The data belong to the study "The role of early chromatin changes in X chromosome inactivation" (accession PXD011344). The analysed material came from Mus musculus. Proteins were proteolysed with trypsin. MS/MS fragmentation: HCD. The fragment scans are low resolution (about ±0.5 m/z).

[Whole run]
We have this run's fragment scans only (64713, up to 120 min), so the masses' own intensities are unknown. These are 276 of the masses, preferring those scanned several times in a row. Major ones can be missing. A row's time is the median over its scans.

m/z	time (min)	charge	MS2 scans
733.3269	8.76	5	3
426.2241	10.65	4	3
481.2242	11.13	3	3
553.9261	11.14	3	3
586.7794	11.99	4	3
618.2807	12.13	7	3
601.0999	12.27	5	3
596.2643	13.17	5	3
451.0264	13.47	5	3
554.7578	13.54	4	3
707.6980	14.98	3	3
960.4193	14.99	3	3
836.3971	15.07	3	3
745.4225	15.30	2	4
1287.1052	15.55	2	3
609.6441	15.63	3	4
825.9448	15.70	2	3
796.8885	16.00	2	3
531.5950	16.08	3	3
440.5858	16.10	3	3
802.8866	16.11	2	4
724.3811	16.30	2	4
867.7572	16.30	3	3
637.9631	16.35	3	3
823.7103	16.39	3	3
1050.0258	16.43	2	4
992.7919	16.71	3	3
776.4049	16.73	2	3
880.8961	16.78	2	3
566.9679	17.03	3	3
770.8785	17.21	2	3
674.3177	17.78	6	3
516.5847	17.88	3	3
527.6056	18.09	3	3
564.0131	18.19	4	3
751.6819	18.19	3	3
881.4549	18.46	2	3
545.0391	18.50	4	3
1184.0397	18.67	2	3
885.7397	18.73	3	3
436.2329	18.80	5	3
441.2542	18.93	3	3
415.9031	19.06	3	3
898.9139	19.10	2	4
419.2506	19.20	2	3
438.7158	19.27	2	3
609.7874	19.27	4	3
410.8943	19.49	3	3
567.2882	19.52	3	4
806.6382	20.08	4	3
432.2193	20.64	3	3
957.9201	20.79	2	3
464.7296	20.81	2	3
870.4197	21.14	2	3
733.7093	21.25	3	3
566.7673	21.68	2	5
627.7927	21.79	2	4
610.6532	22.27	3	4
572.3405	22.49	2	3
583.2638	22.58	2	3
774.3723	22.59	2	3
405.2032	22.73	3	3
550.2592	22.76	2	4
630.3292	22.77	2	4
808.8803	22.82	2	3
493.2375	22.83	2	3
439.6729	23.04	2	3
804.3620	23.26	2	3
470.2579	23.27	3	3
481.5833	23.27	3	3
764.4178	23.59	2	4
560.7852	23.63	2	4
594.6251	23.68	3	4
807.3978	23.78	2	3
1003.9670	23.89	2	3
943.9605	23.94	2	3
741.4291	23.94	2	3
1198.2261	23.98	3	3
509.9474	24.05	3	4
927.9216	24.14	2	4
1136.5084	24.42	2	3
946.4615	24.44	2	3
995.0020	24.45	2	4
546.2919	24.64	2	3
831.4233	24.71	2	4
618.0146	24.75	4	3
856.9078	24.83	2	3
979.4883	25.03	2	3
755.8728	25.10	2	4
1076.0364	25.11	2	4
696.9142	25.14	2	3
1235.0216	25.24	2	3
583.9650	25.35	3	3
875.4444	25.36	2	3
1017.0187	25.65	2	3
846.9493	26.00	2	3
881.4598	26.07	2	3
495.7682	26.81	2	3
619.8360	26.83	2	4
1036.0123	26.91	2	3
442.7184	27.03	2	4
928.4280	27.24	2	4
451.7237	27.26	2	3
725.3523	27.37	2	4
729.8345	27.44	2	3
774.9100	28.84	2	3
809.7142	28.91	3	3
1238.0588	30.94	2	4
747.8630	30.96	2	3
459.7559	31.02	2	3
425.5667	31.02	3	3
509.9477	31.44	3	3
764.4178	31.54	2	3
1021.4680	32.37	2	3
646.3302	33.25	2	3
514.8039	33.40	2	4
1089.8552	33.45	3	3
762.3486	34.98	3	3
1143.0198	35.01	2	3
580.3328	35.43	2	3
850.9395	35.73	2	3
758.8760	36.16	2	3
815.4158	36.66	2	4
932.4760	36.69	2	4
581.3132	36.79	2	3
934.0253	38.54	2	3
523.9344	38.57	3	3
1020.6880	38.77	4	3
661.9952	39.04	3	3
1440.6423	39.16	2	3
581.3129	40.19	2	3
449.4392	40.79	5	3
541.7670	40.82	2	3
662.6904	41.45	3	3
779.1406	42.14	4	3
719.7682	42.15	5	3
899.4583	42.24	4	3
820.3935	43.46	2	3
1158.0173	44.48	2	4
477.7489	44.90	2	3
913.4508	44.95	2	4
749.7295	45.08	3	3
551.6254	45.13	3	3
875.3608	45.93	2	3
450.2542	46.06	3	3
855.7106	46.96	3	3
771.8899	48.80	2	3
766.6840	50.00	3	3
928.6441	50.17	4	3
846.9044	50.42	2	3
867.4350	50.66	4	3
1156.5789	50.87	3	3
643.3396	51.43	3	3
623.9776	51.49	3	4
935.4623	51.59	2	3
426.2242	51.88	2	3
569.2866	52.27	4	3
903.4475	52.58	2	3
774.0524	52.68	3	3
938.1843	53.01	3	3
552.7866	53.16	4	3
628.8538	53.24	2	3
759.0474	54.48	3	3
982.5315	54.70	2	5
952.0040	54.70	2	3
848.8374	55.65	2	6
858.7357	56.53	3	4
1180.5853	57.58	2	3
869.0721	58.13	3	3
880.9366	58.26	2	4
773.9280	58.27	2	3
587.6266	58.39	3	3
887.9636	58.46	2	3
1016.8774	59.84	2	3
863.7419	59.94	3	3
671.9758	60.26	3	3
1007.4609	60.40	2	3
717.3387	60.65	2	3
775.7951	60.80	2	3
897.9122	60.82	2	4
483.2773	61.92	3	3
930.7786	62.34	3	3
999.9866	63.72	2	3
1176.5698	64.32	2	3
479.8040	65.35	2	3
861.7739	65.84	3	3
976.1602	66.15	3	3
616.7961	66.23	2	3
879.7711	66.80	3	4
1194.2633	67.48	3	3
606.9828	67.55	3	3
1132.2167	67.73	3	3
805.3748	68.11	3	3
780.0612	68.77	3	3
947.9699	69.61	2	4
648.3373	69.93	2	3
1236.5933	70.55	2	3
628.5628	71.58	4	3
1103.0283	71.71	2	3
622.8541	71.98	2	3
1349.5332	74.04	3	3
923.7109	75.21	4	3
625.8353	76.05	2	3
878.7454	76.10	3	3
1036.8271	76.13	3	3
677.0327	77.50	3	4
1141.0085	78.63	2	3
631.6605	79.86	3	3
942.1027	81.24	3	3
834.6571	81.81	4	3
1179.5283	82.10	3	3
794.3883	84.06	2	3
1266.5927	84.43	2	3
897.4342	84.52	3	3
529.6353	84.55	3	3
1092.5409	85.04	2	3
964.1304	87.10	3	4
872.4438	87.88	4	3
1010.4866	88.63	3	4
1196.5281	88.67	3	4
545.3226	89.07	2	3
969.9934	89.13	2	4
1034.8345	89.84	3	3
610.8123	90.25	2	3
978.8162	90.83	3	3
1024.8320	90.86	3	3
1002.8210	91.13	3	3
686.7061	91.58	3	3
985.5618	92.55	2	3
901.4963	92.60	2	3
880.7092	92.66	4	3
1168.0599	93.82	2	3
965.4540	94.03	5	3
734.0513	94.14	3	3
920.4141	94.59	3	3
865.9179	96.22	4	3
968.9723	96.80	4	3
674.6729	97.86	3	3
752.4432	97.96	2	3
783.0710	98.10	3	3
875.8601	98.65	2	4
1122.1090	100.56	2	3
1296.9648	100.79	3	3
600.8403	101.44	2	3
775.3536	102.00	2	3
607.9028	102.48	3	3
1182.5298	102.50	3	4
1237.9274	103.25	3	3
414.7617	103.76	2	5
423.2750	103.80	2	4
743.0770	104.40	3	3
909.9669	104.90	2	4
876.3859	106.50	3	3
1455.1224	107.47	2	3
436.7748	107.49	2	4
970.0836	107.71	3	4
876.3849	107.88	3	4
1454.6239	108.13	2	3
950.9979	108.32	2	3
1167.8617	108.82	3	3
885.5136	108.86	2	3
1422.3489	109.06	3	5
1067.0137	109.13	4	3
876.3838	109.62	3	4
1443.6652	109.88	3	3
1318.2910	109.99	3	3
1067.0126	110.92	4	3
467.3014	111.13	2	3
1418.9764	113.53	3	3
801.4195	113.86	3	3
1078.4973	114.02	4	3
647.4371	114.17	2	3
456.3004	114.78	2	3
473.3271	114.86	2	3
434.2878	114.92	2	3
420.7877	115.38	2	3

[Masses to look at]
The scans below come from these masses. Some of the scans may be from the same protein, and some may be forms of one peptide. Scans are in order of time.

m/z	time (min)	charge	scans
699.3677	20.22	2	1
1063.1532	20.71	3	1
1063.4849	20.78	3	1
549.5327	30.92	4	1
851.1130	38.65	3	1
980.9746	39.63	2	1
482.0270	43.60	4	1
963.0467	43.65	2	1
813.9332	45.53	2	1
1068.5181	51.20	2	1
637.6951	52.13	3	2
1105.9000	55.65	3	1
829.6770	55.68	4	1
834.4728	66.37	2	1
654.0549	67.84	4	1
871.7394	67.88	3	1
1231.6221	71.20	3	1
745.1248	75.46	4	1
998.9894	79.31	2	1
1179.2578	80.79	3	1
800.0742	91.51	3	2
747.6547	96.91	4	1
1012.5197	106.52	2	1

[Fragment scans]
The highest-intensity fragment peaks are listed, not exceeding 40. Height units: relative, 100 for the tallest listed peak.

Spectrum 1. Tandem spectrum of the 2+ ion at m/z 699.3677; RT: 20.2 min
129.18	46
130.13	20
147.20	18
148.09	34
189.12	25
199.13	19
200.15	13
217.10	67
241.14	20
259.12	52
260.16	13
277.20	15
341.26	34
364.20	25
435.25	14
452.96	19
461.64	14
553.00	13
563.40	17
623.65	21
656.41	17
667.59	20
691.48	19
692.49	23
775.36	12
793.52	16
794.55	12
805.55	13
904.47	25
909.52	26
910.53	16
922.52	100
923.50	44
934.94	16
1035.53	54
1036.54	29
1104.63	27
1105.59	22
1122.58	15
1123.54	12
Ranked matches: {"VVVHQETEISKE": "99%"}
Source protein: a variant or close relative of Protein 4.1 (Epb41, P48193)
Peaks accounted for: y1 (148.09) | b2 (199.13) | y2-17 (259.12) | b4 (435.25) | b5 (563.40) | b6 (692.49) | b7-18 (775.36) | b7 (793.52) | b8-18 (904.47) | b8 (922.52) | b8 M+1 (923.50) | b9 (1035.53) | b9 M+1 (1036.54) | b10-18 (1104.63) | b10 (1122.58) | b10 M+1 (1123.54)

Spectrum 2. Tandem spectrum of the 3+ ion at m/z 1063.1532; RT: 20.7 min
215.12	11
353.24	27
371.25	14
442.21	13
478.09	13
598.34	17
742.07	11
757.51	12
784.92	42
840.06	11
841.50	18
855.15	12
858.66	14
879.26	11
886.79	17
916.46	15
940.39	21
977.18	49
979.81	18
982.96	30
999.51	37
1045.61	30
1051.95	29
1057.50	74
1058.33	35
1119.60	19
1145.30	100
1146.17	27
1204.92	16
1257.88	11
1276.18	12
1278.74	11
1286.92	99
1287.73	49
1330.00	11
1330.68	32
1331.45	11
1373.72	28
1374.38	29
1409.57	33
Ranked matches: {"ELQASSPWPGHQYRDQQTQTSFHEDSK": "90%"}
Source protein: Junctional cadherin 5-associated protein (Jcad, Q5DTX6)
Peaks accounted for: a2 (215.12) | b3-18 (353.24) | b3 (371.25) | b4 (442.21) | y4 (478.09) | b6-18 or y5-17 (598.34) | b22^3+ (858.66) | y23^3+ (916.46) | y16^2+ (999.51) | prec-18^3+ (1057.50) | b19^2+ (1119.60) | y19^2+ (1145.30) | y21^2+ or b22^2+ (1286.92) | y22^2+ (1330.00) | y23^2+ (1373.72) | y24^2+ (1409.57)

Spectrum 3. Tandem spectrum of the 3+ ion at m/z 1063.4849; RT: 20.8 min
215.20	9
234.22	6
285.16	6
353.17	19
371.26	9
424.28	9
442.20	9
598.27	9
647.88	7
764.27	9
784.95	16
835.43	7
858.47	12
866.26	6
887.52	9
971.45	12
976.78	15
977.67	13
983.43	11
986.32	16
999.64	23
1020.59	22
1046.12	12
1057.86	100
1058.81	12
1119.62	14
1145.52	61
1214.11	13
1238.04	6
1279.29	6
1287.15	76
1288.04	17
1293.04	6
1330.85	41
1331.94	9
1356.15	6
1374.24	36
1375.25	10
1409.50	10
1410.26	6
Ranked matches: {"ELQASSPWPGHQYRDQ[Deamidated]QTQTSFHEDSK": "20%", "ELQASSPWPGHQYRDQQTQ[Deamidated]TSFHEDSK": "20%", "ELQASSPWPGHQ[Deamidated]YRDQQTQTSFHEDSK": "20%", "ELQASSPWPGHQYRDQQ[Deamidated]TQTSFHEDSK": "20%"}
Source protein: Junctional cadherin 5-associated protein (Jcad, Q5DTX6), if the peptide is right
Peaks accounted for, assuming the first: a2 (215.20) | y2 (234.22) | b3-18 (353.17) | b3 (371.26) | b4-18 (424.28) | b4 (442.20) | b6-18 or y5-17 (598.27) | y19^3+ (764.27) | y21^3+ (858.47) | y22^3+ (887.52) | y26^3+ (1020.59) | prec-18^3+ (1057.86) | y19^2+ (1145.52) | b21^2+ (1214.11) | y21^2+ (1287.15) | y22^2+ (1330.85) | b23^2+ (1356.15) | y23^2+ (1374.24) | y24^2+ (1409.50)

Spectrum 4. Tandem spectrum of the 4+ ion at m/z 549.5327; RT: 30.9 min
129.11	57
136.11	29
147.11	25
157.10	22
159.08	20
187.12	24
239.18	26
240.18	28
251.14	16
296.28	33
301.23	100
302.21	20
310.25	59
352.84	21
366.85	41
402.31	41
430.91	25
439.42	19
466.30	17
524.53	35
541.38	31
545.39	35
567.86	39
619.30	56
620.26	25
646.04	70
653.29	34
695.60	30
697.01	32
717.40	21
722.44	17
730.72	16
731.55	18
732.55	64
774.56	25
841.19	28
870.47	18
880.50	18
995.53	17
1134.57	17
Ranked matches: {"THNEHLAGVLKDYSDITPGK": "99%"}
Source protein: General transcription factor IIE subunit 2 (Gtf2e2, Q9D902)
Peaks accounted for: y1-18 (129.11) | Imm-Y (136.11) | y1 (147.11) | y2-17 (187.12) | b2 (239.18) | y3 (301.23) | b5^2+ (310.25) | b6^2+ (366.85) | y4 (402.31) | b8^2+ (430.91) | b12^3+ (439.42) | prec-18^4+ (545.39) | b5 (619.30) | b5 M+1 (620.26) | y18^3+ (653.29) | y13^2+ (697.01) | y7 (717.40) | y14^2+ (732.55) | b14-18^2+ (774.56) | b15^2+ (841.19) | y8 (880.50) | y9 (995.53)

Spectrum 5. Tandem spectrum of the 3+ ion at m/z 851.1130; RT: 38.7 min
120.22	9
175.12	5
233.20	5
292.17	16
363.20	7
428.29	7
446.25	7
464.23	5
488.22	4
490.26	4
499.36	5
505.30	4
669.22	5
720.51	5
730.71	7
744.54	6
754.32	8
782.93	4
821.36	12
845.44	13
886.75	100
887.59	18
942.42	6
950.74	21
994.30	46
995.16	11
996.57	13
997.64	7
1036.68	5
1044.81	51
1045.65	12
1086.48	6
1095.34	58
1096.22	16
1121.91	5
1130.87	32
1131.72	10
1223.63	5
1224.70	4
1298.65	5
Ranked matches: {"SGFATTSQPGPR[Dimethyl]LPFIQHSQNPR": "35%"}
Source protein: G protein pathway suppressor 2 (Gps2, Q921N8), if the peptide is right
Peaks accounted for: Imm-F (120.22) | y1 (175.12) | b3 (292.17) | b4 (363.20) | b5 (464.23) | y8^2+ (490.26) | y11^2+ (669.22) | y19^3+ (730.71) | y20^3+ (754.32) | prec-18^3+ (845.44) | y15^2+ (886.75) | y16^2+ (950.74) | y17^2+ (994.30) | y18^2+ (1044.81) | y19^2+ (1095.34) | y20^2+ (1130.87) | y10 (1223.63) | y10 M+1 (1224.70)

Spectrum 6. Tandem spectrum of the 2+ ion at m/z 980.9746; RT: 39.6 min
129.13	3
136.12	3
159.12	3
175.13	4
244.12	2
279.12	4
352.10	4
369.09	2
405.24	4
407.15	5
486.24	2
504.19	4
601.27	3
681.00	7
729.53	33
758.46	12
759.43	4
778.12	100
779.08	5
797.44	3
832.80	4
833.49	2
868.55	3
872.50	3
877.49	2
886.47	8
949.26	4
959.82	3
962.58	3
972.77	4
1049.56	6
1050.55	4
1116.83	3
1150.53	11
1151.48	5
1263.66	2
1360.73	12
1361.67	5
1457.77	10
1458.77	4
Ranked matches: {"YDQPPPITYQPQQTER": "99%"}
Source protein: Protein salvador homolog 1 (Sav1, Q8VEB2)
Peaks accounted for: y1 (175.13) | b2 (279.12) | y3 (405.24) | b3 (407.15) | b4-18 (486.24) | b4 (504.19) | b5 (601.27) | y11^2+ (681.00) | y12^2+ (729.53) | y6 (758.46) | y6 M+1 (759.43) | y13^2+ (778.12) | y7-18 (868.55) | y7 (886.47) | y8 (1049.56) | y8 M+1 (1050.55) | y9 (1150.53) | y9 M+1 (1151.48) | y10 (1263.66) | y11 (1360.73) | y11 M+1 (1361.67) | y12 (1457.77) | y12 M+1 (1458.77)

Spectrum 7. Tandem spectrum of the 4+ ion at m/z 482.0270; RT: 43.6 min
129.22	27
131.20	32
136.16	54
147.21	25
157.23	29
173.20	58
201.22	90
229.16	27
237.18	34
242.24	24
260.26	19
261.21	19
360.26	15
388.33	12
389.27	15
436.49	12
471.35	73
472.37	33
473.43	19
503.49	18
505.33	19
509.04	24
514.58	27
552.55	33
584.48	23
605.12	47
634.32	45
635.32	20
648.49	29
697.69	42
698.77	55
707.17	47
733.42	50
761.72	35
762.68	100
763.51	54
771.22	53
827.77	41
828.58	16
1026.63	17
Ranked matches: {"LSALQEEKHQLFLQLK": "99%"}
Source protein: G protein pathway suppressor 2 (Gps2, Q921N8)
Peaks accounted for: y1-18 (129.22) | y1 (147.21) | a2 (173.20) | b2 (201.22) | y2-18 (242.24) | y2 (260.26) | y3 (388.33) | b10^3+ (389.27) | y15^3+ (605.12) | y5 (648.49) | y11^2+ (707.17) | y6 (761.72) | y12^2+ (771.22) | y13^2+ (827.77) | y8 (1026.63)

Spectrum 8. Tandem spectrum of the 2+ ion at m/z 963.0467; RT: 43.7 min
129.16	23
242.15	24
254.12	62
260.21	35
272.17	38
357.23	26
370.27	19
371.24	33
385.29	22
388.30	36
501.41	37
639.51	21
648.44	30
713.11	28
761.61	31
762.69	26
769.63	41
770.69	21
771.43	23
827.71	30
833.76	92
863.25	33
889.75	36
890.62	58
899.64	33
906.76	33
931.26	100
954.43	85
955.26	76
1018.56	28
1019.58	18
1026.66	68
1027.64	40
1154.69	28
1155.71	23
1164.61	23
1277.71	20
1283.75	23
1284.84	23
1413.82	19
The same neutral mass as scan 7, in a different charge state and at about the same time. The peaks in common include that scan's y2, y3, y5, y6, y8 and y13^2+.
Ranked matches: {"LSALQEEKHQLFLQLK": "99%"}
Source protein: G protein pathway suppressor 2 (Gps2, Q921N8)
Peaks accounted for: y1-18 (129.16) | y2-18 (242.15) | b3-18 (254.12) | y2 (260.21) | b3 (272.17) | a4 (357.23) | y3-18 (370.27) | y3-17 (371.24) | b4 (385.29) | y3 (388.30) | y4 (501.41) | b11^2+ (639.51) | y5 (648.44) | b12^2+ (713.11) | y6 (761.61) | b13^2+ (769.63) | b7 (771.43) | y13^2+ (827.71) | b14^2+ (833.76) | y14^2+ (863.25) | y7 (889.75) | b8 (899.64) | y15^2+ (906.76) | prec-18^2+ (954.43) | b9-18 (1018.56) | y8 (1026.66) | y8 M+1 (1027.64) | y9 (1154.69) | y9 M+1 (1155.71) | b10 (1164.61) | b11 (1277.71) | y10 (1283.75) | y10 M+1 (1284.84)

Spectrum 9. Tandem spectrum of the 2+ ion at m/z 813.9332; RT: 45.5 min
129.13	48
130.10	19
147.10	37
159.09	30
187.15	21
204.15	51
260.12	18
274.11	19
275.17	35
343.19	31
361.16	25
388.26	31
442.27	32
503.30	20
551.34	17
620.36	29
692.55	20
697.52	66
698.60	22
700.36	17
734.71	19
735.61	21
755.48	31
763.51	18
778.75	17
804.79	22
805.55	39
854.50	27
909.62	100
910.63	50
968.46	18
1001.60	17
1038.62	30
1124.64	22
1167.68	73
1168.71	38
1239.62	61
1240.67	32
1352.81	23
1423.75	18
Ranked matches: {"SADSVEEPDPLKVIK": "99%"}
Source protein: Junctional cadherin 5-associated protein (Jcad, Q5DTX6)
Peaks accounted for: y1-18 (129.13) | y1 (147.10) | b2 (159.09) | y2 (260.12) | b3 (274.11) | b4-18 (343.19) | b4 (361.16) | b5-18 (442.27) | y6 (697.52) | y6 M+1 (698.60) | b7-18 (700.36) | prec-18^2+ (804.79) | y8 (909.62) | y8 M+1 (910.63) | y9 (1038.62) | y10 (1167.68) | y10 M+1 (1168.71)

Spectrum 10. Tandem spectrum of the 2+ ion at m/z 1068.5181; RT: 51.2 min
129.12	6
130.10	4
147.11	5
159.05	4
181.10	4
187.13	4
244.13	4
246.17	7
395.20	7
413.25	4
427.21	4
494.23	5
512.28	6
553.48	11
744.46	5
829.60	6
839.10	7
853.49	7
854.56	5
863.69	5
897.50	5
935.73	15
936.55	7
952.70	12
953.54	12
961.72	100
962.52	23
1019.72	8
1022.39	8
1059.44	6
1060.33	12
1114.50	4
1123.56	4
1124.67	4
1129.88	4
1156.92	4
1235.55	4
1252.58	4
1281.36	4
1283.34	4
Ranked matches: {"VDPTVENEETFMNRVEVK": "99%"}
Source protein: Isoform 2 of Mortality factor 4-like protein 1 (Morf4l1, P60762-2) (or a close relative)
Peaks accounted for: y1-18 (129.12) | y1 (147.11) | a2 (187.13) | y2 (246.17) | b4-18 (395.20) | b4 (413.25) | b5-18 (494.23) | b5 (512.28) | y9-18^2+ (553.48) | y6 (744.46) | y14-18^2+ (853.49) | y16-18^2+ (952.70) | y16^2+ (961.72) | prec-18^2+ (1059.44) | prec-17^2+ (1060.33) | b10 (1114.50) | y9 (1123.56) | y10-17 (1235.55) | y10 (1252.58)

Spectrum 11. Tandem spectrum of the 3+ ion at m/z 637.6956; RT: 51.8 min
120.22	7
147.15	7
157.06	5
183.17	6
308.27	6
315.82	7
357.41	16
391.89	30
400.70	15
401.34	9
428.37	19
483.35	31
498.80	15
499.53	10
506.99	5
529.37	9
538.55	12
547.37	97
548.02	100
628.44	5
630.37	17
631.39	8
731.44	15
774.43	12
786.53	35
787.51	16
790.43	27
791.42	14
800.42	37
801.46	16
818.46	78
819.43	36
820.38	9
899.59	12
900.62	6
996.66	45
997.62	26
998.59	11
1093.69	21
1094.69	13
Ranked matches: {"RSPAAFTSPPIGTVTPALK": "99%"}
Source protein: Polymerase delta-interacting protein 3 (Poldip3, Q8BG81)
Peaks accounted for: Imm-F (120.22) | y1 (147.15) | b6^2+ (315.82) | y4 (428.37) | b5 (483.35) | y10^2+ (498.80) | b10^2+ (506.99) | y5 (529.37) | y11-18^2+ (538.55) | y11^2+ (547.37) | y6 (628.44) | b6 (630.37) | b6 M+1 (631.39) | b7 (731.44) | y8 (786.53) | y8 M+1 (787.51) | a8 (790.43) | b8-18 (800.42) | b8 (818.46) | b8 M+1 (819.43) | y9 (899.59) | y9 M+1 (900.62) | y10 (996.66) | y10 M+1 (997.62) | y11 (1093.69) | y11 M+1 (1094.69)

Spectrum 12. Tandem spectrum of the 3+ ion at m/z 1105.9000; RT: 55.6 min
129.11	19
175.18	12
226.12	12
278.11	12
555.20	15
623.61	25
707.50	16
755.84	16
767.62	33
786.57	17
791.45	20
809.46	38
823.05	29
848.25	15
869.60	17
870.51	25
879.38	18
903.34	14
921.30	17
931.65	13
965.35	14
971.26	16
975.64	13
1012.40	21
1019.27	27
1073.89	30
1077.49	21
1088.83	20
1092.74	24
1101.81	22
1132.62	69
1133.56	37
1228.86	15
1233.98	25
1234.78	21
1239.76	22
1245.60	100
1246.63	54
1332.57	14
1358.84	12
Ranked matches: {"EHQGQASAPLLPTTPASALSLPASTTSASSTHAK": "60%"}
Source protein: Angiomotin-like protein 1 (Amotl1, Q9D4H4), if the peptide is right
Peaks accounted for: y1-18 (129.11) | b8 (809.46) | b18-18^2+ (870.51) | b18^2+ (879.38) | y11 (1077.49) | y23^2+ (1092.74) | b11 (1132.62) | b11 M+1 (1133.56) | y13 (1245.60) | y13 M+1 (1246.63)

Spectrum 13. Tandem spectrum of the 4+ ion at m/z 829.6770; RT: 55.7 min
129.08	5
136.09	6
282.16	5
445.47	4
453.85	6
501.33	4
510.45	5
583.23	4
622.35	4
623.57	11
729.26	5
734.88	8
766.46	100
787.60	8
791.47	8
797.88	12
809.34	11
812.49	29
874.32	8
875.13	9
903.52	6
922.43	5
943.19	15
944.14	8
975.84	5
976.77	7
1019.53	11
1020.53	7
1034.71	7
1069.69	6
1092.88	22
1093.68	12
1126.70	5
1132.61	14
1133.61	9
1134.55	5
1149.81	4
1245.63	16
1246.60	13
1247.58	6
Ranked matches: {"EHQGQASAPLLPTTPASALSLPASTTSASSTHAK": "60%"}
Source protein: Angiomotin-like protein 1 (Amotl1, Q9D4H4), if the peptide is right
Peaks accounted for: y1-18 (129.08) | y9^2+ (445.47) | b9^2+ (453.85) | b10^2+ (510.45) | y24^3+ (766.46) | b8-18 or b16-18^2+ (791.47) | b8 (809.34) | y20^2+ (943.19) | b10 (1019.53) | b10 M+1 (1020.53) | y23^2+ (1092.88) | b11 (1132.61) | b11 M+1 (1133.61) | y13 (1245.63) | y13 M+1 (1246.60)

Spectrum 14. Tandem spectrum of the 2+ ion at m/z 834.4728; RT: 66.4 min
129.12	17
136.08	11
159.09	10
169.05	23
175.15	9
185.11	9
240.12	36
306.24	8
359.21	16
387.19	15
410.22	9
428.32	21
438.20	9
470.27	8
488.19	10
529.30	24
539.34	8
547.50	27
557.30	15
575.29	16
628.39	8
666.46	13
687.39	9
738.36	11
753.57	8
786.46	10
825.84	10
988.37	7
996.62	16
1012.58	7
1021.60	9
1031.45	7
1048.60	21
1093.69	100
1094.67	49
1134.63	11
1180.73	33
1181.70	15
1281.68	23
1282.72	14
Relative to scan 11, this peptide measures about 243.13 Da lighter. Recurring here: scan 11's y4, y5, y6, y8, y10, y11 and y11^2+. Moved by the same mass: that scan's b5 to 240.12 (b3 here), b6 to 387.19 (b4 here), b7 to 488.19 (b5 here), b8 to 575.29 (b6 here).
Ranked matches: {"PAAFTSPPIGTVTPALK": "99%"}
Source protein: Polymerase delta-interacting protein 3 (Poldip3, Q8BG81)
Peaks accounted for: y1-18 (129.12) | b2 (169.05) | b3 (240.12) | a4 (359.21) | b4 (387.19) | y4-18 (410.22) | y4 (428.32) | b5-18 (470.27) | b5 (488.19) | y5 (529.30) | y11^2+ (547.50) | b6-18 (557.30) | b6 (575.29) | y6 (628.39) | y8 (786.46) | y10 (996.62) | a11 (1012.58) | y11 (1093.69) | y11 M+1 (1094.67) | y12 (1180.73) | y12 M+1 (1181.70) | y13 (1281.68) | y13 M+1 (1282.72)

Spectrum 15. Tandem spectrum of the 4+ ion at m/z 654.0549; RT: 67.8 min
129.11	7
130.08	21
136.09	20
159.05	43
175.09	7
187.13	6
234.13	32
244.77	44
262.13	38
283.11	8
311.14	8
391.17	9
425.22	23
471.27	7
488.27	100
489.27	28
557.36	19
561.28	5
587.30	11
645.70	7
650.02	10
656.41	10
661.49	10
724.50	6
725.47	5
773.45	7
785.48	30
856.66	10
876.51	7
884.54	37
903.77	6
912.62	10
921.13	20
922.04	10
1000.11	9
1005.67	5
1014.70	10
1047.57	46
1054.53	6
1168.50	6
Ranked matches: {"YFIHYSGWNKNWDEWVPESR": "99%"}
Source protein: Isoform 2 of Mortality factor 4-like protein 1 (Morf4l1, P60762-2) (or a close relative)
Peaks accounted for: Imm-Y (136.09) | Imm-W (159.05) | y1 (175.09) | y4^2+ (244.77) | y2 (262.13) | a2 (283.11) | b2 (311.14) | y3 (391.17) | y4 (488.27) | y4 M+1 (489.27) | b4 (561.28) | y5 (587.30) | b5 (724.50) | y6 (773.45) | b13^2+ (856.66) | b14^2+ (921.13) | b8 (1054.53) | b9 (1168.50)

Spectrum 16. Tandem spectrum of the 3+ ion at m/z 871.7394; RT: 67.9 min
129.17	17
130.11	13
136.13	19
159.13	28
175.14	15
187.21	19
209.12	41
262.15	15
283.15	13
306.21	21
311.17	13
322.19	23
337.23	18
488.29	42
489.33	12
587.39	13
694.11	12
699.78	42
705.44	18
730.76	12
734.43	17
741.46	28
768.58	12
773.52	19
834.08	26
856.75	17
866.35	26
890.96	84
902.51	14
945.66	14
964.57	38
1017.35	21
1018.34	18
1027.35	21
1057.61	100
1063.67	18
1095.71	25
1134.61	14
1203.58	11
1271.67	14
Same neutral mass as scan 15, at another charge and at about the same time. Shared peaks include scan 15's b2, b13^2+, y1, y2, y4, y5 and y6.
Ranked matches: {"YFIHYSGWNKNWDEWVPESR": "99%"}
Source protein: Isoform 2 of Mortality factor 4-like protein 1 (Morf4l1, P60762-2) (or a close relative)
Peaks accounted for: Imm-Y (136.13) | Imm-W (159.13) | y1 (175.14) | y2 (262.15) | a2 (283.15) | b2 (311.17) | y4 (488.29) | y4 M+1 (489.33) | y5 (587.39) | y17^3+ (730.76) | y18^3+ (768.58) | y6 (773.52) | b13^2+ (856.75) | y7 (902.51) | y15^2+ (945.66) | y8 (1017.35) | y16^2+ (1027.35) | b16^2+ (1063.67) | y17^2+ (1095.71) | y9 (1203.58)

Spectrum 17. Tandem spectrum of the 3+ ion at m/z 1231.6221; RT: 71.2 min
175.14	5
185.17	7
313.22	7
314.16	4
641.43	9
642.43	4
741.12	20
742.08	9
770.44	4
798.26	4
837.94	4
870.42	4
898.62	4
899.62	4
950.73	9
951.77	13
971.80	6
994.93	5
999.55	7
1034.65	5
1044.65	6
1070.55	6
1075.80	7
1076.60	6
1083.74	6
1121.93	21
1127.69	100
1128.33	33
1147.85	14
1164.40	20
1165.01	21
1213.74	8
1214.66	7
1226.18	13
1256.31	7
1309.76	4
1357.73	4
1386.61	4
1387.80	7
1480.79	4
Ranked matches: {"LAQPPEFYEEAKLDDTSYNPGLLTTQEPAIGKR with an M+1 precursor": "80%", "LAQPPEFYEEAKLDDTSYN[Deamidated]PGLLTTQEPAIGKR": "5%"}
Source protein: Junctional cadherin 5-associated protein (Jcad, Q5DTX6)
Peaks accounted for, assuming the first: y1 (175.14) | b2 (185.17) | b3 (313.22) | y6 (641.43) | y6 M+1 (642.43) | y14^2+ (741.12) | y7 (770.44) | y16-18^2+ (870.42) | y8 (898.62) | y9 (999.55) | y30^3+ (1127.69) | y31-17^3+ or y31-18^3+ (1164.40) | y11 (1213.74) | y11 M+1 (1214.66) | b12-17 (1386.61) | y14 (1480.79)

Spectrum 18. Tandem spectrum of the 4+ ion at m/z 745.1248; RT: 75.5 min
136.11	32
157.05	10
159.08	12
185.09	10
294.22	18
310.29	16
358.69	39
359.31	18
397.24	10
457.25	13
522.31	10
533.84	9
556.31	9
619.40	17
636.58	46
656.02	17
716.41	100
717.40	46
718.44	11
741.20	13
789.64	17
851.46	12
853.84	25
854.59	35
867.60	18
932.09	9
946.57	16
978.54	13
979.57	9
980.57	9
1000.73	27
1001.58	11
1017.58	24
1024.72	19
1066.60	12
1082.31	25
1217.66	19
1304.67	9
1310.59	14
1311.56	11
Ranked matches: {"SKDPSHELGMLDPGLEPPVYVPPPSYR": "90%"}
Source protein: Junctional cadherin 5-associated protein (Jcad, Q5DTX6)
Peaks accounted for: Imm-Y (136.11) | y1-18 or b3-18^2+ (157.05) | y5^2+ (310.29) | y6^2+ (358.69) | y4 (522.31) | y5 (619.40) | y11^2+ (636.58) | b12^2+ (656.02) | y6 (716.41) | y6 M+1 (717.40) | b15^2+ (789.64) | b16^2+ (853.84) | y8 (978.54) | y8 M+1 (979.57) | b19^2+ (1000.73) | b20^2+ (1082.31) | b12 (1310.59) | b12 M+1 (1311.56)

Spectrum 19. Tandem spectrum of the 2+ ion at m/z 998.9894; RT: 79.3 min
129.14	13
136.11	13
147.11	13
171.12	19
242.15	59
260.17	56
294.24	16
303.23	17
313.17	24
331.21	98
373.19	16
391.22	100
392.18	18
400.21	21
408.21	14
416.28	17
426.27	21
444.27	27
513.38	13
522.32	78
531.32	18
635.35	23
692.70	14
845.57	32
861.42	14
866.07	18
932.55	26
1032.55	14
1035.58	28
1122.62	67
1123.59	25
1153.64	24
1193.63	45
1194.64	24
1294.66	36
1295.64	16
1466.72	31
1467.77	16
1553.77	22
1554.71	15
Ranked matches: {"STAALSGDTASCSPIIMPFK": "99%"}
Source protein: Ensconsin (Map7, O88735)
Peaks accounted for: y1-18 (129.14) | y1 (147.11) | b2-18 (171.12) | b3-18 (242.15) | b3 (260.17) | y2 (294.24) | a4 (303.23) | b4-18 (313.17) | b4 (331.21) | y3-18 (373.19) | y3 (391.22) | y3 M+1 (392.18) | a5 (416.28) | b5-18 (426.27) | b5 (444.27) | b6-18 (513.38) | y4 (522.32) | b6 (531.32) | y5 (635.35) | y7 (845.57) | y8 (932.55) | y9 (1035.58) | y10 (1122.62) | y10 M+1 (1123.59) | y11 (1193.63) | y11 M+1 (1194.64) | y12 (1294.66) | y12 M+1 (1295.64) | y14 (1466.72) | y14 M+1 (1467.77) | y15 (1553.77) | y15 M+1 (1554.71)

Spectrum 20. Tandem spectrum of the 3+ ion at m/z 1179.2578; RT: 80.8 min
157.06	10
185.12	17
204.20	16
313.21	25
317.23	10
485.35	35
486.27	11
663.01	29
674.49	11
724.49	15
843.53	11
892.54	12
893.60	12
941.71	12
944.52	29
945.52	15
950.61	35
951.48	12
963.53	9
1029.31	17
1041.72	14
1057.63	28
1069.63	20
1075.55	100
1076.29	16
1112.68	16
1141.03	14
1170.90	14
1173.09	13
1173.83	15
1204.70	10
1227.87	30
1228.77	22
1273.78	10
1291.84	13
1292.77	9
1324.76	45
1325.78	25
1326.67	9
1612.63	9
Ranked matches: {"LAQPPEFYEEAKLDDTSYNPGLLTTQEPAIGK": "90%"}
Source protein: Junctional cadherin 5-associated protein (Jcad, Q5DTX6)
Peaks accounted for: b2 (185.12) | y2 (204.20) | b3 (313.21) | y3 (317.23) | y5 (485.35) | y5 M+1 (486.27) | y13^2+ (663.01) | y7-18 (724.49) | y8 (843.53) | y9 (944.52) | y9 M+1 (945.52) | y10 (1057.63) | b9 (1075.55) | y11 (1170.90) | b10 (1204.70) | y12 (1227.87) | y12 M+1 (1228.77) | y13 (1324.76) | y13 M+1 (1325.78) | y29^2+ (1612.63)

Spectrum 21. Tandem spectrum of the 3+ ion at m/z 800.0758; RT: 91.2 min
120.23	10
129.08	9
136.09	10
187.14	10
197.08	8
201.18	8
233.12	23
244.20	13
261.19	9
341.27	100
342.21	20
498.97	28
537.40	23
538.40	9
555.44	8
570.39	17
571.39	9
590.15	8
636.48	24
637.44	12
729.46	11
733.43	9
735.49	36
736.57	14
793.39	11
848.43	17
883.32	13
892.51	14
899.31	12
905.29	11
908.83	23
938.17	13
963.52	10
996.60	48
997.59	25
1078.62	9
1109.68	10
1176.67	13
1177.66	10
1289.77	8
Ranked matches: {"TIQNLYDLDEDDDIVVPVPPK": "99%"}
Source protein: a variant or close relative of Polymerase delta-interacting protein 3 (Poldip3, Q8BG81)
Peaks accounted for: y1-18 (129.08) | Imm-Y (136.09) | a2 (187.14) | b2-18 (197.08) | y2 (244.20) | y3 (341.27) | y5 (537.40) | y5 M+1 (538.40) | b5 (570.39) | y6 (636.48) | y6 M+1 (637.44) | b6 (733.43) | y7 (735.49) | y7 M+1 (736.57) | b7 (848.43) | y9 (963.52) | y10 (1078.62) | y11-17 (1176.67) | y11-17 M+1 (1177.66)

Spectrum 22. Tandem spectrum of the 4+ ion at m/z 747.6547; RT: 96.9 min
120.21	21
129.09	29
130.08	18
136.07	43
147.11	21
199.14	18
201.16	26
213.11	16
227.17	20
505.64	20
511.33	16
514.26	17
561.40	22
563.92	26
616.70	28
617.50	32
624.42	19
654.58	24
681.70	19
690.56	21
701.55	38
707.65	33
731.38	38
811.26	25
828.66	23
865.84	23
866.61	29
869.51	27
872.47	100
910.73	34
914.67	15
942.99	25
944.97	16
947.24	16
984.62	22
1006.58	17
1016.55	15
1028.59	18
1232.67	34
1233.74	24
Ranked matches: {"VAATRQEIFQEQLAAVPEFQGLGPLFK": "90%"}
Source protein: Coatomer subunit gamma-1 (Copg1, Q9QZE5)
Peaks accounted for: Imm-F (120.21) | y1-18 (129.09) | y1 (147.11) | y5 (561.40) | b12^2+ (701.55) | y7 (731.38) | b8 (869.51) | y9 (1006.58) | b9 (1016.55) | y11 (1232.67) | y11 M+1 (1233.74)

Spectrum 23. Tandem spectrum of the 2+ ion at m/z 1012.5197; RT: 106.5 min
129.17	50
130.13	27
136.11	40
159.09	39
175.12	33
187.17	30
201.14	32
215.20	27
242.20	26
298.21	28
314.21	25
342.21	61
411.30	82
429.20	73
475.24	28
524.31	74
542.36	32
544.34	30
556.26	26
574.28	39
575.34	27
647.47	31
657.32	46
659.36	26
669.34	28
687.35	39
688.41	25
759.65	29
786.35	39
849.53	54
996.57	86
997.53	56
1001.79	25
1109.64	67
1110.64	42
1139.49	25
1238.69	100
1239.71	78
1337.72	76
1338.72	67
Ranked matches: {"VTEEDIVELFCVCGALKR": "90%"}
Source protein: Polymerase delta-interacting protein 3 (Poldip3, Q8BG81)
Peaks accounted for: y1 (175.12) | b2 (201.14) | y5 (544.34) | b5-18 (556.26) | b5 (574.28) | y6 (647.47) | a6 (659.36) | b6-18 (669.34) | b6 (687.35) | b7 (786.35) | y8 (849.53) | y9 (996.57) | y9 M+1 (997.53) | y10 (1109.64) | y10 M+1 (1110.64) | y11 (1238.69) | y11 M+1 (1239.71) | y12 (1337.72) | y12 M+1 (1338.72)

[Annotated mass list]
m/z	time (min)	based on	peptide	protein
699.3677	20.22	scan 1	VVVHQETEISKE	a variant or close relative of Epb41
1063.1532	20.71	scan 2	ELQASSPWPGHQYRDQQTQTSFHEDSK	Jcad
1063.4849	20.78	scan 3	ELQASSPWPGHQYRDQ[Deamidated]QTQTSFHEDSK (only a guess)	Jcad, if the peptide is right
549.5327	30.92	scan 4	THNEHLAGVLKDYSDITPGK	Gtf2e2
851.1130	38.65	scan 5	SGFATTSQPGPR[Dimethyl]LPFIQHSQNPR (only a guess)	Gps2, if the peptide is right
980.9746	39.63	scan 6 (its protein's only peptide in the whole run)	YDQPPPITYQPQQTER	Sav1 (rests on one peptide)
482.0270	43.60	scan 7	LSALQEEKHQLFLQLK	Gps2
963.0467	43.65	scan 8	LSALQEEKHQLFLQLK	Gps2
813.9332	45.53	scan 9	SADSVEEPDPLKVIK	Jcad
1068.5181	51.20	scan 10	VDPTVENEETFMNRVEVK	Morf4l1 (or a close relative)
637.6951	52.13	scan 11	RSPAAFTSPPIGTVTPALK	Poldip3
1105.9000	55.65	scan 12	EHQGQASAPLLPTTPASALSLPASTTSASSTHAK (uncertain)	Amotl1, if the peptide is right
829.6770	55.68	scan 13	EHQGQASAPLLPTTPASALSLPASTTSASSTHAK (uncertain)	Amotl1, if the peptide is right
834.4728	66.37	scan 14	PAAFTSPPIGTVTPALK	Poldip3
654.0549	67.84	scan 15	YFIHYSGWNKNWDEWVPESR	Morf4l1 (or a close relative)
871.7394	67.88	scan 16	YFIHYSGWNKNWDEWVPESR	Morf4l1 (or a close relative)
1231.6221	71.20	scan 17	LAQPPEFYEEAKLDDTSYNPGLLTTQEPAIGKR with an M+1 precursor (uncertain)	Jcad
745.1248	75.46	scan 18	SKDPSHELGMLDPGLEPPVYVPPPSYR	Jcad
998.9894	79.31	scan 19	STAALSGDTASCSPIIMPFK	Map7
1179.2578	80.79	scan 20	LAQPPEFYEEAKLDDTSYNPGLLTTQEPAIGK	Jcad
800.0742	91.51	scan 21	TIQNLYDLDEDDDIVVPVPPK	a variant or close relative of Poldip3
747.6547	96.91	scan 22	VAATRQEIFQEQLAAVPEFQGLGPLFK	Copg1
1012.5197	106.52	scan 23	VTEEDIVELFCVCGALKR	Poldip3

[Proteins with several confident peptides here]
- Scans 2, 9, 17, 18 and 20: 5 peptides of Junctional cadherin 5-associated protein (Jcad, Q5DTX6). These scans cover residues 324-350, 439-471, 673-699 and 1245-1259 of its 1320 residues. Scan 3 may belong here too.
- Scans 10, 15 and 16: 2 peptides of Isoform 2 of Mortality factor 4-like protein 1 (Morf4l1, P60762-2). These scans cover residues 42-61 and 140-157 of its 323 residues. Each could also come from a close relative.
- Scans 11, 14, 21 and 23: 4 peptides of Polymerase delta-interacting protein 3 (Poldip3, Q8BG81) or of its close relatives.